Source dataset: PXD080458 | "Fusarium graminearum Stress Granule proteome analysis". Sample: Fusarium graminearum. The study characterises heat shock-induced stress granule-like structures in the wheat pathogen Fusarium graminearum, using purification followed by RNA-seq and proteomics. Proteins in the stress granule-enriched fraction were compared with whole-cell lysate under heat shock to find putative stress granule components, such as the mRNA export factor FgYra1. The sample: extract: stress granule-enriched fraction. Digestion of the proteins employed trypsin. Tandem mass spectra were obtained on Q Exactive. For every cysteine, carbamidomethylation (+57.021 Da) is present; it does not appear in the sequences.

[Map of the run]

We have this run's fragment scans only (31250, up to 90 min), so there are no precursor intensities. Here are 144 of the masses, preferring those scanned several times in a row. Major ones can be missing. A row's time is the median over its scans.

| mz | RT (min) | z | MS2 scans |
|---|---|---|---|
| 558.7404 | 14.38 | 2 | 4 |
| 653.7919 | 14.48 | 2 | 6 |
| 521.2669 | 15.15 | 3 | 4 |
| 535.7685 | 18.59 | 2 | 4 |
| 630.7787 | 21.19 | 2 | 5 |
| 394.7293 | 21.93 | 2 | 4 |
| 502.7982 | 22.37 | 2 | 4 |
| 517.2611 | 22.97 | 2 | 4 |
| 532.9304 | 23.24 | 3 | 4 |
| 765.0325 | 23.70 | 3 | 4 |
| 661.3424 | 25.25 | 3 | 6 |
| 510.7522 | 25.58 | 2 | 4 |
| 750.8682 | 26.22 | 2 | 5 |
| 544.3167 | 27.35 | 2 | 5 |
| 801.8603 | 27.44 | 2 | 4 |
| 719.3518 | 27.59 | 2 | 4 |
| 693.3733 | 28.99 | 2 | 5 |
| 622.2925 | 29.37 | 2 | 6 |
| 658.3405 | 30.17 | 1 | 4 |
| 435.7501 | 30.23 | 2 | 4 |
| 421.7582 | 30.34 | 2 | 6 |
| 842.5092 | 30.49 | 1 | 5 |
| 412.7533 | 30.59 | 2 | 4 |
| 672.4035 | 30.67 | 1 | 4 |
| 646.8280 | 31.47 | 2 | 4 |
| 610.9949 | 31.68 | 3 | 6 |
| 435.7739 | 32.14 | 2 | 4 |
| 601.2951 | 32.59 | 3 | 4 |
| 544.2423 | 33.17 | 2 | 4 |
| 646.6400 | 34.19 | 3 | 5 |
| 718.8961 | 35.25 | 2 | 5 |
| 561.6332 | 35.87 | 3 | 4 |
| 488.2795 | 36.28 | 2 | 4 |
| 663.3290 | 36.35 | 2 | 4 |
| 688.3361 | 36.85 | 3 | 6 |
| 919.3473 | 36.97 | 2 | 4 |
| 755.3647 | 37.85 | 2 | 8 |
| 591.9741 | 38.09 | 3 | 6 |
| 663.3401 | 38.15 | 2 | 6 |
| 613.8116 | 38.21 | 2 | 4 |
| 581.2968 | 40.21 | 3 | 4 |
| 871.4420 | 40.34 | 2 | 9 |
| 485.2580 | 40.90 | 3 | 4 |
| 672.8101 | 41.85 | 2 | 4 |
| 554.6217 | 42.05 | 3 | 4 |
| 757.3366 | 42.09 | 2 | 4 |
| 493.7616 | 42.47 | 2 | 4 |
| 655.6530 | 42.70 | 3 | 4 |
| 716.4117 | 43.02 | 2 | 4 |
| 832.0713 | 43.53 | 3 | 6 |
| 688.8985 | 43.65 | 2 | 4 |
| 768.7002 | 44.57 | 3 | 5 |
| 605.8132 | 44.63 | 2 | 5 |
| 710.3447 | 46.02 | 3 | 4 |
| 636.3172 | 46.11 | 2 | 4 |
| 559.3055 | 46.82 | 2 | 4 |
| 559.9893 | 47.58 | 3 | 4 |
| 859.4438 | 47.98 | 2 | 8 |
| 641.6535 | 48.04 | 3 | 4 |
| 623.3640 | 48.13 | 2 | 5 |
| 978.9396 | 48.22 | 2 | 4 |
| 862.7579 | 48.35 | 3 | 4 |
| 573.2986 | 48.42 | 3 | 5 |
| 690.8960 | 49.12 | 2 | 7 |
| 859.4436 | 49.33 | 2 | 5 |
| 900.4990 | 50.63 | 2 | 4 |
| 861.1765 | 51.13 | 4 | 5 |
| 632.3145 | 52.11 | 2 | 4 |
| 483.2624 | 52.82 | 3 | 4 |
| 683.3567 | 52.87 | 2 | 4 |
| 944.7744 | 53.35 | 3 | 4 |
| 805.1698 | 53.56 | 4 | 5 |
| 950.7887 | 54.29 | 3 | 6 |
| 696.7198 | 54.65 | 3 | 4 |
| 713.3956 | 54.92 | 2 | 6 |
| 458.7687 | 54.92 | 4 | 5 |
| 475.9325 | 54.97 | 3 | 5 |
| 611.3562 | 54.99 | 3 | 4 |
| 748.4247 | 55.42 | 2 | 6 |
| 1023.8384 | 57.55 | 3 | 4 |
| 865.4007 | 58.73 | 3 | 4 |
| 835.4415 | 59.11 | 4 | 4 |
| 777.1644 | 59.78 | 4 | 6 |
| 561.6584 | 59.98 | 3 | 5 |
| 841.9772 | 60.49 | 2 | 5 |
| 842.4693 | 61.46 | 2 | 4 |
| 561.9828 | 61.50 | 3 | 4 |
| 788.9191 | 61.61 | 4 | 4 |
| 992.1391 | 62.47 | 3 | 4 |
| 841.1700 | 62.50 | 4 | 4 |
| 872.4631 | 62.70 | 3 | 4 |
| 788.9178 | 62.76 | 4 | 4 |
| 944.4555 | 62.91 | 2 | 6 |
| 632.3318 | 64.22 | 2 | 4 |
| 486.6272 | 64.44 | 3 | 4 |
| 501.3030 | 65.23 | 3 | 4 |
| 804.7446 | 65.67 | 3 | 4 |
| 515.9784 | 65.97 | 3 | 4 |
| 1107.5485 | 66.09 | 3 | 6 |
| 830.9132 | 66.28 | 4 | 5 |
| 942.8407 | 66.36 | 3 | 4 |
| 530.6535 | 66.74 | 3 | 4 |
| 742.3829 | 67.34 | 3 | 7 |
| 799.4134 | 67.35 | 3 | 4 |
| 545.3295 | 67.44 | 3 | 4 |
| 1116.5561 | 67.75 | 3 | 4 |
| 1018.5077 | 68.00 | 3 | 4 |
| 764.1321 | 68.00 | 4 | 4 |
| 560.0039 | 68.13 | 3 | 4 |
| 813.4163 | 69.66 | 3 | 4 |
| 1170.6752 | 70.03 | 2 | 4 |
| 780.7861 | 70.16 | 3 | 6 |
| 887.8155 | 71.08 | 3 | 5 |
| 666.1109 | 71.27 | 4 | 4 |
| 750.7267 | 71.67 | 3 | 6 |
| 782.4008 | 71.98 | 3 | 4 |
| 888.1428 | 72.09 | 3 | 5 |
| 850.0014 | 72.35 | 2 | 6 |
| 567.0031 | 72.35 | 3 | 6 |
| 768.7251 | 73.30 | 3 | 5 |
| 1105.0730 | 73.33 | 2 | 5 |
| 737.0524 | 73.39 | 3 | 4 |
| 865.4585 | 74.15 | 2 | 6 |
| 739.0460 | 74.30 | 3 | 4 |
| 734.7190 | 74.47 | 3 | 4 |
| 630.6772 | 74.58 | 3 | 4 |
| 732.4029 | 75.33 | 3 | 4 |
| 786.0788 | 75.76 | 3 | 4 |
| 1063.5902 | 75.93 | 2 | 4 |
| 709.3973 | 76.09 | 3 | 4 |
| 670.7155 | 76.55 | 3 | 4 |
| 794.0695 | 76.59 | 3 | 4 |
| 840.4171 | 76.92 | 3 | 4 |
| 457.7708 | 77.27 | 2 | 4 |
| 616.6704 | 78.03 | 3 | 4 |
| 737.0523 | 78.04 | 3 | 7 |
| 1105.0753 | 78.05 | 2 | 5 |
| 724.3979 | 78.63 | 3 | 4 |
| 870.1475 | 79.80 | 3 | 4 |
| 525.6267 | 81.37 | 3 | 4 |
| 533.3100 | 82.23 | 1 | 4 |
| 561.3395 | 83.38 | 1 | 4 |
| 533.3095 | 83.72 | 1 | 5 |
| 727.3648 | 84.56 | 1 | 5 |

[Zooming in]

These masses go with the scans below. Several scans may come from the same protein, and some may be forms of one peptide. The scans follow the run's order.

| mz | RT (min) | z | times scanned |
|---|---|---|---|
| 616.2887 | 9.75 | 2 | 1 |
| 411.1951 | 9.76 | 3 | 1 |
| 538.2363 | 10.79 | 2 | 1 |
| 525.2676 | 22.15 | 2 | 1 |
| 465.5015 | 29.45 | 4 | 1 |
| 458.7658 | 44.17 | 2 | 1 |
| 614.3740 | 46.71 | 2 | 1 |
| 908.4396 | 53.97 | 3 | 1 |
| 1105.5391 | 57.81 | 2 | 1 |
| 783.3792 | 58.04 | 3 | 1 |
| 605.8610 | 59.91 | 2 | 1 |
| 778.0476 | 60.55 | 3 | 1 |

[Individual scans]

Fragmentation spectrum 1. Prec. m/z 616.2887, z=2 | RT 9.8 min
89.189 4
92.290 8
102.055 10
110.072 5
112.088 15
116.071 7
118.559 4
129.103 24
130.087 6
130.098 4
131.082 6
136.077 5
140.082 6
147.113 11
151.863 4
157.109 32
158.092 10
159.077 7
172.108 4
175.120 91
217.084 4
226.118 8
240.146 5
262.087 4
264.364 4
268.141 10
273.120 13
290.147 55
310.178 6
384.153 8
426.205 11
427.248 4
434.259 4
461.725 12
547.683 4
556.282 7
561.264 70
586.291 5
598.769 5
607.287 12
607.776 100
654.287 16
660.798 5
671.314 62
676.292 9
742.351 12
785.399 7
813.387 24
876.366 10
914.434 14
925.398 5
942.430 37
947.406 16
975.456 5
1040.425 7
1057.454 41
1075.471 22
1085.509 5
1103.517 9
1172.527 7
Fragment annotation:
- 102.055: immonium E
- 112.088: immonium R-NH3
- 157.109: y1-H2O+
- 158.092: y1-NH3+
- 175.120: y1+
- 268.141: b2-NH3+
- 273.120: y2-NH3+
- 290.147: y2+
- 556.282: b5+
- 561.264: y5+
- 607.287: p-H2O++
- 607.776: p-NH3++
- 654.287: b6-NH3+
- 671.314: b6+
- 676.292: y6+
- 742.351: b7+
- 813.387: b8+
- 876.366: y8+
- 914.434: a9+
- 925.398: b9-NH3+
- 942.430: b9+
- 947.406: y9+
- 1040.425: b10-NH3+
- 1057.454: b10+
- 1075.471: y10+
Suggested sequence: RQAAEDAAEDR (very strong)
Protein: Phosducin domain-containing protein (FUG_LOCUS72985, A0A2H3GGY0, Gibberella zeae)

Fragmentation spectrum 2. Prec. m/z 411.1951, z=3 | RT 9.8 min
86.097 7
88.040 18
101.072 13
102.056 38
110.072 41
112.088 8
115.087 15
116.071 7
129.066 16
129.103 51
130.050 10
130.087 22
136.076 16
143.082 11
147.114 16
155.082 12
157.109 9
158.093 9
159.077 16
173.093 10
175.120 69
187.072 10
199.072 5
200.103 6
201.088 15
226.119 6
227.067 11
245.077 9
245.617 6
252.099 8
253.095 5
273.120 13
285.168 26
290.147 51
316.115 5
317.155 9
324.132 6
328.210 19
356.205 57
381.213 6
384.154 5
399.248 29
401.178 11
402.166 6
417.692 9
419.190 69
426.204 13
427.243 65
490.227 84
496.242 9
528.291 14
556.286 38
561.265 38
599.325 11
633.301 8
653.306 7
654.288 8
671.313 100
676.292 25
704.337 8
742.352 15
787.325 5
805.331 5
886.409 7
Same neutral mass as scan 1, at another charge and at about the same time. Shared peaks include that scan's b5+, b6+, b7+, y1+, y2+, y5+ and y6+.
Fragment annotation:
- 88.040: immonium D
- 101.072: immonium Q
- 102.056: immonium E
- 112.088: immonium R-NH3
- 115.087: internal AA-CO
- 143.082: internal AA
- 157.109: y1-H2O+
- 158.093: y1-NH3+
- 159.077: internal DA-CO
- 173.093: internal AE-CO
- 175.120: y1+
- 187.072: internal DA
- 200.103: internal QA
- 201.088: internal AE
- 227.067: internal ED-H2O
- 245.077: internal ED
- 245.617: y4++
- 273.120: y2-NH3+
- 285.168: b2+
- 290.147: y2+
- 316.115: internal AED
- 328.210: a3+
- 356.205: b3+
- 399.248: a4+
- 401.178: y3-H2O+
- 402.166: y3-NH3+
- 419.190: y3+
- 427.243: b4+
- 490.227: y4+
- 528.291: a5+
- 556.286: b5+
- 561.265: y5+
- 653.306: b6-H2O+
- 654.288: b6-NH3+
- 671.313: b6+
- 676.292: y6+
- 742.352: b7+
- 787.325: y7-H2O+
- 805.331: y7+
Suggested sequence: RQAAEDAAEDR (very strong)
Protein: Phosducin domain-containing protein (FUG_LOCUS72985, A0A2H3GGY0, Gibberella zeae)

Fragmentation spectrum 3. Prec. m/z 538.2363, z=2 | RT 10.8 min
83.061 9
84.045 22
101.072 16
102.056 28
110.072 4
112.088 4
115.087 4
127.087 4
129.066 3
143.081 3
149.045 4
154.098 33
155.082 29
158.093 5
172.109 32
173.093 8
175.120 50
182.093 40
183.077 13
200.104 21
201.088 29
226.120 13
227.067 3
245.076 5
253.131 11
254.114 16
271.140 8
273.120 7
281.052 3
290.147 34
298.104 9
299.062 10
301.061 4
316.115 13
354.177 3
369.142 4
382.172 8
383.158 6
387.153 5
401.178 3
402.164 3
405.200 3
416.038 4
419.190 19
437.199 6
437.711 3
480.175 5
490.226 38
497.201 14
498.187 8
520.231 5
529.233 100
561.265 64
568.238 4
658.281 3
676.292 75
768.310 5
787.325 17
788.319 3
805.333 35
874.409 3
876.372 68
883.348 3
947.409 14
Compared with scan 1, this peptide measures about 156.10 Da lighter. The peaks in common include scan 1's y1+, y2+, y5+, y6+, y8+ and y9+.
Fragment annotation:
- 84.045: immonium E-H2O
- 101.072: a1+
- 102.056: immonium E
- 112.088: immonium R-NH3
- 115.087: internal AA-CO
- 143.081: internal AA
- 158.093: y1-NH3+
- 172.109: a2+
- 173.093: internal AE-CO
- 175.120: y1+
- 182.093: b2-H2O+
- 183.077: b2-NH3+
- 200.104: b2+
- 201.088: internal AE
- 227.067: internal ED-H2O
- 245.076: internal ED
- 253.131: b3-H2O+
- 254.114: b3-NH3+
- 271.140: b3+
- 273.120: y2-NH3+
- 290.147: y2+
- 298.104: internal AED-H2O
- 316.115: internal AED
- 382.172: b4-H2O+
- 383.158: b4-NH3+
- 387.153: internal AAED
- 401.178: y3-H2O+
- 402.164: y3-NH3+
- 419.190: y3+
- 490.226: y4+
- 497.201: b5-H2O+
- 498.187: b5-NH3+
- 529.233: p-H2O++
- 561.265: y5+
- 568.238: b6-H2O+
- 658.281: y6-H2O+
- 676.292: y6+
- 787.325: y7-H2O+
- 805.333: y7+
- 876.372: y8+
- 883.348: b9-H2O+
- 947.409: y9+
Suggested sequence: QAAEDAAEDR (very strong)
Protein: Phosducin domain-containing protein (FUG_LOCUS72985, A0A2H3GGY0, Gibberella zeae)

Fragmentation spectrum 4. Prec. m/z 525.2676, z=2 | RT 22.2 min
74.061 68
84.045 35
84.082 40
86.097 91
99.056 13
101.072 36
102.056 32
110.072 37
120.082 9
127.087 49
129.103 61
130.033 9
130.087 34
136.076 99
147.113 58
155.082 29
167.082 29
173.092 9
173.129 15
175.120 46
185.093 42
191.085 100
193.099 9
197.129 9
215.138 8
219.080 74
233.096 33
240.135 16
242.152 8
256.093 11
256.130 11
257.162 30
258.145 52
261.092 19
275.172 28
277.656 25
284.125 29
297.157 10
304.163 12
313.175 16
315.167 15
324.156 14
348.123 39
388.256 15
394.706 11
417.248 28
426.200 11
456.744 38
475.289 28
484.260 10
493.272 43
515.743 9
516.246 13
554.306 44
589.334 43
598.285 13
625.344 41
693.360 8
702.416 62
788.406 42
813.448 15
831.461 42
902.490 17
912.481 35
Fragment annotation:
- 84.045: immonium E-H2O
- 84.082: immonium K-NH3
- 86.097: immonium L/I
- 101.072: immonium Q
- 102.056: immonium E
- 129.103: y1-H2O+
- 130.087: y1-NH3+
- 147.113: y1+
- 155.082: b2-CH4SO+
- 191.085: a2+
- 219.080: b2+
- 257.162: y2-H2O+
- 258.145: y2-NH3+
- 275.172: y2+
- 284.125: b3-CH4SO+
- 297.157: internal LNS-H2O
- 315.167: internal LNS
- 348.123: b3+
- 388.256: y3+
- 475.289: y4+
- 493.272: p-CH4SO++
- 589.334: y5+
- 598.285: b6-CH4SO+
- 702.416: y6+
- 813.448: y7-H2O+
- 831.461: y7+
- 902.490: y8+
Suggested sequence: M[+15.9949]AELNSLQK (very strong)
Protein: Phosducin domain-containing protein (FUG_LOCUS72985, A0A2H3GGY0, Gibberella zeae)

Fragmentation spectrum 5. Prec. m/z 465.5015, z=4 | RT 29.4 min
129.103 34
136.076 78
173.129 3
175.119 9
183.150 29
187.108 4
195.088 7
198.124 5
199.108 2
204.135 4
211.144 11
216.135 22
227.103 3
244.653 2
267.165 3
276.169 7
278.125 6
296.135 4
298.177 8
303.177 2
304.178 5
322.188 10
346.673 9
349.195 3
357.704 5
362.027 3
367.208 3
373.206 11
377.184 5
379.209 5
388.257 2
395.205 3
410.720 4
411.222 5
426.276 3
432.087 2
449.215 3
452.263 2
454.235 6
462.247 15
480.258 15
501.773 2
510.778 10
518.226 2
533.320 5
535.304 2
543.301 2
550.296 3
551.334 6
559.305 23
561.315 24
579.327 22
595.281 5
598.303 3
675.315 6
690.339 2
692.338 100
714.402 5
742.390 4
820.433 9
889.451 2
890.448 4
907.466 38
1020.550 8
Fragment annotation:
- 136.076: immonium Y
- 175.119: y1+
- 183.150: internal PL-CO
- 195.088: internal HG
- 198.124: internal SK-H2O
- 199.108: internal PE-CO
- 211.144: internal PL
- 216.135: internal SK
- 227.103: internal PE
- 278.125: internal HGT-H2O
- 296.135: internal HGT
- 298.177: internal PLS
- 303.177: y2+
- 304.178: b3-H2O+
- 322.188: b3+
- 346.673: y5++
- 373.206: y9+++
- 379.209: b4+
- 395.205: internal HGTV
- 410.720: y6++
- 411.222: b8-H2O++
- 449.215: y3-NH3+
- 452.263: a5+
- 454.235: y7++
- 462.247: b5-H2O+
- 480.258: b5+
- 501.773: y8-H2O++
- 510.778: y8++
- 518.226: internal PEYQ
- 550.296: y9-H2O++
- 551.334: a6+
- 559.305: y9++
- 561.315: b6-H2O+
- 579.327: b6+
- 595.281: y4+
- 675.315: y5-NH3+
- 692.338: y5+
- 742.390: b7+
- 820.433: y6+
- 889.451: y7-H2O+
- 907.466: y7+
- 1020.550: y8+
Suggested sequence: ALHGTVYPLSKPEYQR (very strong)
Protein: Phosducin domain-containing protein (FUG_LOCUS72985, A0A2H3GGY0, Gibberella zeae)

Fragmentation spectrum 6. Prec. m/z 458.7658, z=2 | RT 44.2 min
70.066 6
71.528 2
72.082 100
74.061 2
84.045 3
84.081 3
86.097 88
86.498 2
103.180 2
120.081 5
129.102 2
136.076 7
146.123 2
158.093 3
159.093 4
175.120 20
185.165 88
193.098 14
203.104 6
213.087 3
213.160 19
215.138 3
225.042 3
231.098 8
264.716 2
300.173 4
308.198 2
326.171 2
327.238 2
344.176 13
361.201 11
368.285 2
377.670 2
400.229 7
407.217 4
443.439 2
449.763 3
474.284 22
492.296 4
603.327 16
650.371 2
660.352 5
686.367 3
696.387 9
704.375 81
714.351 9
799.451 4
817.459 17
Fragment annotation:
- 72.082: immonium V
- 74.061: immonium T
- 84.045: immonium E-H2O
- 86.097: immonium L/I
- 158.093: y1-NH3+
- 159.093: immonium W
- 175.120: y1+
- 185.165: a2+
- 203.104: internal TE-CO
- 213.087: internal TE-H2O
- 213.160: b2+
- 215.138: internal LT
- 231.098: internal TE
- 300.173: internal LW
- 344.176: y2-NH3+
- 361.201: y2+
- 400.229: y6-H2O++
- 449.763: p-H2O++
- 474.284: y3+
- 603.327: y4+
- 686.367: y5-H2O+
- 704.375: y5+
- 799.451: y6-H2O+
- 817.459: y6+
Suggested sequence: VLTELWR (very strong)
Protein: Phosducin domain-containing protein (FUG_LOCUS72985, A0A2H3GGY0, Gibberella zeae)

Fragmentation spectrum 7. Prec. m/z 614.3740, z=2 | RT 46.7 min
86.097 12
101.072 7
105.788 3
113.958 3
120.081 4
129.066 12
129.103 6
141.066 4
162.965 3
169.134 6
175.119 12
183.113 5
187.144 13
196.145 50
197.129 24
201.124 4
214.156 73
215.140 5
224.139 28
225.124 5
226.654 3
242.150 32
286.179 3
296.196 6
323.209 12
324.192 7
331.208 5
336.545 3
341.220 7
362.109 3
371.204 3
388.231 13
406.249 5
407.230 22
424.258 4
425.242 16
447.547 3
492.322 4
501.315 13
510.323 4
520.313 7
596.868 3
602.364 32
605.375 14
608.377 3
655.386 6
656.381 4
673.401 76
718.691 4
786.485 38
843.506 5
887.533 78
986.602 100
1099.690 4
Fragment annotation:
- 86.097: immonium L/I
- 101.072: a1+
- 175.119: y1+
- 183.113: internal VT-H2O
- 187.144: internal TL-CO
- 197.129: internal TL-H2O
- 201.124: internal VT
- 214.156: a2+
- 215.140: internal TL
- 224.139: b2-H2O+
- 225.124: b2-NH3+
- 242.150: b2+
- 286.179: internal TLA
- 323.209: b3-H2O+
- 324.192: b3-NH3+
- 331.208: y3+
- 341.220: b3+
- 371.204: y4-NH3+
- 388.231: y4+
- 424.258: b4-H2O+
- 425.242: b4-NH3+
- 501.315: y5+
- 602.364: y6+
- 605.375: p-H2O++
- 608.377: b6-H2O+
- 655.386: y7-H2O+
- 673.401: y7+
- 786.485: y8+
- 887.533: y9+
- 986.602: y10+
- 1099.690: y11+
Suggested sequence: QIVTLATIGGVR (very strong)
Protein: Phosducin domain-containing protein (FUG_LOCUS72985, A0A2H3GGY0, Gibberella zeae)

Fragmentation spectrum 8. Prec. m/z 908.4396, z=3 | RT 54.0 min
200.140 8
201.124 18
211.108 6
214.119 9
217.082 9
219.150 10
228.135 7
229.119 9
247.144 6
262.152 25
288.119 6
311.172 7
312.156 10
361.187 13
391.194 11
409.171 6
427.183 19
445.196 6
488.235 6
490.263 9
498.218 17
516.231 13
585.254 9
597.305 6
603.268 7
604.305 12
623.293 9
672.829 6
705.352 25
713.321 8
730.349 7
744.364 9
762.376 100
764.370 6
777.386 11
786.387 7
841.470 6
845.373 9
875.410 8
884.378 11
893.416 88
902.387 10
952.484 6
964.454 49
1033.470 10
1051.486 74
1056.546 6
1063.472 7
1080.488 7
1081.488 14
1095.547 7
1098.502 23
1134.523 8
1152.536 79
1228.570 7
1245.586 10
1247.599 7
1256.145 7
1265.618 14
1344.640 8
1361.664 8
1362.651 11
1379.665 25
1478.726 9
Fragment annotation:
- 200.140: internal NL-CO
- 201.124: a2+
- 211.108: b2-H2O+
- 214.119: internal VN
- 217.082: internal TD
- 219.150: internal VF-CO
- 228.135: internal NL
- 229.119: b2+
- 247.144: internal VF
- 262.152: y2+
- 288.119: internal TDA
- 312.156: b3-H2O+
- 361.187: internal FVN
- 391.194: y3+
- 427.183: b4-H2O+
- 445.196: b4+
- 488.235: a5+
- 490.263: y4+
- 498.218: b5-H2O+
- 516.231: b5+
- 585.254: b6-H2O+
- 603.268: b6+
- 604.305: y5+
- 705.352: y6+
- 744.364: y7-H2O+
- 762.376: y7+
- 845.373: b8+
- 875.410: y8-H2O+
- 884.378: b9-H2O+
- 893.416: y8+
- 902.387: b9+
- 964.454: y9+
- 1033.470: y10-H2O+
- 1051.486: y10+
- 1080.488: b11-H2O+
- 1081.488: b11-NH3+
- 1098.502: b11+
- 1134.523: y11-H2O+
- 1152.536: y11+
- 1245.586: b12+
- 1247.599: y12-H2O+
- 1265.618: y12+
- 1344.640: b13+
- 1379.665: y13+
- 1478.726: y14+
Suggested sequence: EVTDASQNGPVFVNLTSAMGTNVESR (very strong)
Protein: Phosducin domain-containing protein (FUG_LOCUS72985, A0A2H3GGY0, Gibberella zeae)

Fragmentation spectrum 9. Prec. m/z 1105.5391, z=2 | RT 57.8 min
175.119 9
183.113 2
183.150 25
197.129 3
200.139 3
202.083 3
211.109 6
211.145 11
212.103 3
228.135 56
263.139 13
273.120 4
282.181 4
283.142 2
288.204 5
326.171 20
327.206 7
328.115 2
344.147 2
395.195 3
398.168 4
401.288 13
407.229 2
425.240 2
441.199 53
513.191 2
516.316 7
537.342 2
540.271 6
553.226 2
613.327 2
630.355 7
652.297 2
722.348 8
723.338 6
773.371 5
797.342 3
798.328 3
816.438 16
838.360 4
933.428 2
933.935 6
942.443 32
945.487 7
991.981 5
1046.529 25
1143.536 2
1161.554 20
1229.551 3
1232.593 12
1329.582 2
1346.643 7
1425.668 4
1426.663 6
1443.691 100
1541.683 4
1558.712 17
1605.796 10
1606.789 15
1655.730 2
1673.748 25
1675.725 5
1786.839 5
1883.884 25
Fragment annotation:
- 175.119: y1+
- 183.150: internal PI-CO
- 197.129: internal VP
- 200.139: a2+
- 211.109: b2-NH3+
- 211.145: internal PI
- 212.103: internal PN
- 228.135: b2+
- 283.142: internal PNA
- 288.204: y2+
- 326.171: internal PID
- 327.206: b3+
- 328.115: internal DDP
- 344.147: internal IDD
- 398.168: internal DPNA
- 401.288: y3+
- 407.229: b4-NH3+
- 425.240: internal VPID
- 441.199: internal PIDD
- 516.316: y4+
- 537.342: b5+
- 613.327: y5-NH3+
- 630.355: y5+
- 652.297: internal PIDDPN
- 722.348: y12++
- 816.438: y6+
- 933.935: y16-NH3++
- 942.443: y16++
- 945.487: y7+
- 991.981: y17++
- 1046.529: y8+
- 1143.536: y9-H2O+
- 1161.554: y9+
- 1232.593: y10+
- 1346.643: y11+
- 1425.668: y12-H2O+
- 1426.663: y12-NH3+
- 1443.691: y12+
- 1541.683: y13-NH3+
- 1558.712: y13+
- 1655.730: y14-H2O+
- 1673.748: y14+
- 1786.839: y15+
- 1883.884: y16+
Suggested sequence: INVPIDDPNADTEWNDILR (very strong)
Protein: Phosducin domain-containing protein (FUG_LOCUS72985, A0A2H3GGY0, Gibberella zeae)

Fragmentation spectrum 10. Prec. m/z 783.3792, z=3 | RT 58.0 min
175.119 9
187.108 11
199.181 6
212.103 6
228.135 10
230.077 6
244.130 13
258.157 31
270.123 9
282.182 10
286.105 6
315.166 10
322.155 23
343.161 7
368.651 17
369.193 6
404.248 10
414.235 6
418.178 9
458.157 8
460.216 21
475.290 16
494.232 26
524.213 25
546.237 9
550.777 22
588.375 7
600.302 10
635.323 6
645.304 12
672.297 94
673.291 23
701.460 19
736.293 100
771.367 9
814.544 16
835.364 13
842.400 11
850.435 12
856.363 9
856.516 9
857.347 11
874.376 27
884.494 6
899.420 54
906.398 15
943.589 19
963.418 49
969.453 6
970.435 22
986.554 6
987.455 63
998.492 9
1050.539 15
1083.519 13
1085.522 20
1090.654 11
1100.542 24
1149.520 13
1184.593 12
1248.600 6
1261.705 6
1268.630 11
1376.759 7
Fragment annotation:
- 175.119: y1+
- 187.108: internal VS
- 228.135: internal QV
- 230.077: internal DN
- 244.130: internal SVG
- 258.157: y2-CH4SO+
- 315.166: internal SVGA
- 322.155: y2+
- 343.161: internal QVD
- 368.651: y6++
- 418.178: b4+
- 460.216: y4-CH4SO+
- 524.213: y4+
- 546.237: b5+
- 645.304: b6+
- 672.297: y6-CH4SO+
- 736.293: y6+
- 771.367: y7-CH4SO+
- 835.364: y7+
- 842.400: y8-CH4SO+
- 856.363: b8-H2O+
- 857.347: b8-NH3+
- 874.376: b8+
- 899.420: y9-CH4SO+
- 906.398: y8+
- 963.418: y9+
- 969.453: b9-H2O+
- 970.435: b9-NH3+
- 987.455: b9+
- 998.492: y10-CH4SO+
- 1083.519: b10-NH3+
- 1085.522: y11-CH4SO+
- 1100.542: b10+
- 1149.520: y11+
- 1184.593: y12-CH4SO+
- 1248.600: y12+
- 1268.630: b12-H2O+
Suggested sequence: TGMQQVDNLLVSVGAVPDSDM[+15.9949]R (very strong)
Protein: Phosducin domain-containing protein (FUG_LOCUS72985, A0A2H3GGY0, Gibberella zeae)

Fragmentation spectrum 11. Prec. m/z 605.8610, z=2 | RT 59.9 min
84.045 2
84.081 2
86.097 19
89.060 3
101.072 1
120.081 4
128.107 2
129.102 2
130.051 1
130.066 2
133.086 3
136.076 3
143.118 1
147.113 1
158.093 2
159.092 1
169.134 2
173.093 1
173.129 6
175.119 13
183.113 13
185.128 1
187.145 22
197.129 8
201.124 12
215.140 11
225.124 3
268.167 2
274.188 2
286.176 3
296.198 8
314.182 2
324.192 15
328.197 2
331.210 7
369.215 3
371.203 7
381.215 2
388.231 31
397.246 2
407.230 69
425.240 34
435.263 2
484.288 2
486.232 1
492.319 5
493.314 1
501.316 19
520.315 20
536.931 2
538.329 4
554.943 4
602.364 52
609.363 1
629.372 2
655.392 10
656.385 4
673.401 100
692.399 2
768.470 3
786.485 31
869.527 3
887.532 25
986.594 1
Relative to scan 7, the neutral mass is about 17.03 Da lighter. The peaks in common include scan 7's y3+, y4+, y5+, y6+, y7+, y8+, y9+ and y10+. Shifted by that mass: scan 7's b2+ to 225.124, b3+ to 324.192.
Fragment annotation:
- 84.045: a1+
- 86.097: immonium L/I
- 101.072: immonium Q
- 158.093: y1-NH3+
- 173.093: internal AT
- 173.129: internal VT-CO
- 175.119: y1+
- 183.113: internal VT-H2O
- 185.128: internal LA
- 187.145: internal TL-CO
- 197.129: a2+
- 201.124: internal VT
- 215.140: internal TL
- 225.124: b2+
- 268.167: internal TLA-H2O
- 274.188: y2+
- 286.176: internal TLA
- 296.198: a3+
- 314.182: y3-NH3+
- 324.192: b3+
- 328.197: y7-H2O++
- 331.210: y3+
- 371.203: y4-NH3+
- 388.231: y4+
- 397.246: a4+
- 407.230: b4-H2O+
- 425.240: b4+
- 435.263: y9-H2O++
- 484.288: y5-NH3+
- 501.316: y5+
- 520.315: b5-H2O+
- 538.329: b5+
- 602.364: y6+
- 609.363: b6+
- 655.392: y7-H2O+
- 673.401: y7+
- 692.399: b7-H2O+
- 768.470: y8-H2O+
- 786.485: y8+
- 869.527: y9-H2O+
- 887.532: y9+
- 986.594: y10+
Suggested sequence: [-17.0265]-QIVTLATIGGVR (very strong)
Protein: Phosducin domain-containing protein (FUG_LOCUS72985, A0A2H3GGY0, Gibberella zeae)

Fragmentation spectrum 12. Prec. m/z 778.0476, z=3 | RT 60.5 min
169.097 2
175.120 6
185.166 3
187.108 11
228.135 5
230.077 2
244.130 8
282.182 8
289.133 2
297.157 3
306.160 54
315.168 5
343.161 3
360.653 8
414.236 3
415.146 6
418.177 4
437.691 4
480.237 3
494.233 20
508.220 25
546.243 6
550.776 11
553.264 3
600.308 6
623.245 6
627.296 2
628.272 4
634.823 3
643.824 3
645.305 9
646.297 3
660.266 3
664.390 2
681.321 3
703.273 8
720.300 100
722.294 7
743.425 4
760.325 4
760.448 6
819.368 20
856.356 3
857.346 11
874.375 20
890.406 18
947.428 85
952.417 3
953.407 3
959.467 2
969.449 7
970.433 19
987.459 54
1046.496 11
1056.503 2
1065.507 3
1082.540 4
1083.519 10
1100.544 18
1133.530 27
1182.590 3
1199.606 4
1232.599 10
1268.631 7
Relative to scan 10, this peptide measures about 15.99 Da lighter. The peaks in common include scan 10's b4+, b6+, b8+, b9+, b10+ and y1+. Shifted by that mass, divided by the ion's charge: that scan's y2+ to 306.160, y4+ to 508.220, y6+ to 720.300, y6++ to 360.653, y7+ to 819.368.
Fragment annotation:
- 169.097: internal VS-H2O
- 175.120: y1+
- 187.108: internal VS
- 228.135: internal QV
- 230.077: internal DN
- 244.130: internal SVG
- 289.133: y2-NH3+
- 306.160: y2+
- 315.168: internal SVGA
- 343.161: internal QVD
- 360.653: y6++
- 415.146: internal PDSD
- 418.177: b4+
- 508.220: y4+
- 623.245: y5+
- 627.296: b6-H2O+
- 628.272: b6-NH3+
- 645.305: b6+
- 703.273: y6-NH3+
- 720.300: y6+
- 760.325: b7+
- 819.368: y7+
- 856.356: b8-H2O+
- 857.346: b8-NH3+
- 874.375: b8+
- 890.406: y8+
- 947.428: y9+
- 959.467: a9+
- 969.449: b9-H2O+
- 970.433: b9-NH3+
- 987.459: b9+
- 1046.496: y10+
- 1082.540: b10-H2O+
- 1083.519: b10-NH3+
- 1100.544: b10+
- 1133.530: y11+
- 1182.590: b11-NH3+
- 1199.606: b11+
- 1232.599: y12+
- 1268.631: b12-H2O+
Suggested sequence: TGMQQVDNLLVSVGAVPDSDMR (very strong)
Protein: Phosducin domain-containing protein (FUG_LOCUS72985, A0A2H3GGY0, Gibberella zeae)

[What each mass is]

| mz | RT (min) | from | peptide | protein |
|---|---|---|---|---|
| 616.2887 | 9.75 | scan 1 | RQAAEDAAEDR | Phosducin domain-containing protein (A0A2H3GGY0) |
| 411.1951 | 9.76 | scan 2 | RQAAEDAAEDR | Phosducin domain-containing protein (A0A2H3GGY0) |
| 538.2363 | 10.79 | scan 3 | QAAEDAAEDR | Phosducin domain-containing protein (A0A2H3GGY0) |
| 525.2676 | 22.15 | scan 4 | M[+15.9949]AELNSLQK | Phosducin domain-containing protein (A0A2H3GGY0) |
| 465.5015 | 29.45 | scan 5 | ALHGTVYPLSKPEYQR | Phosducin domain-containing protein (A0A2H3GGY0) |
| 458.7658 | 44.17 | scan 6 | VLTELWR | Phosducin domain-containing protein (A0A2H3GGY0) |
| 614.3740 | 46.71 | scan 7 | QIVTLATIGGVR | Phosducin domain-containing protein (A0A2H3GGY0) |
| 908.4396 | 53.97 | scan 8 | EVTDASQNGPVFVNLTSAMGTNVESR | Phosducin domain-containing protein (A0A2H3GGY0) |
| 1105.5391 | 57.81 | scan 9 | INVPIDDPNADTEWNDILR | Phosducin domain-containing protein (A0A2H3GGY0) |
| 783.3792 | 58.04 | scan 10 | TGMQQVDNLLVSVGAVPDSDM[+15.9949]R | Phosducin domain-containing protein (A0A2H3GGY0) |
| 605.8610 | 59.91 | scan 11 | [-17.0265]-QIVTLATIGGVR | Phosducin domain-containing protein (A0A2H3GGY0) |
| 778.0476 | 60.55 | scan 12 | TGMQQVDNLLVSVGAVPDSDMR | Phosducin domain-containing protein (A0A2H3GGY0) |

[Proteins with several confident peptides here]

- Scans 1, 2, 3, 4, 5, 6, 7, 8, 9, 10, 11 and 12: 9 peptides of Phosducin domain-containing protein (FUG_LOCUS72985, A0A2H3GGY0, Gibberella zeae). These scans cover residues 9-27, 87-95, 97-145, 187-220 and 225-235 of its 260 residues.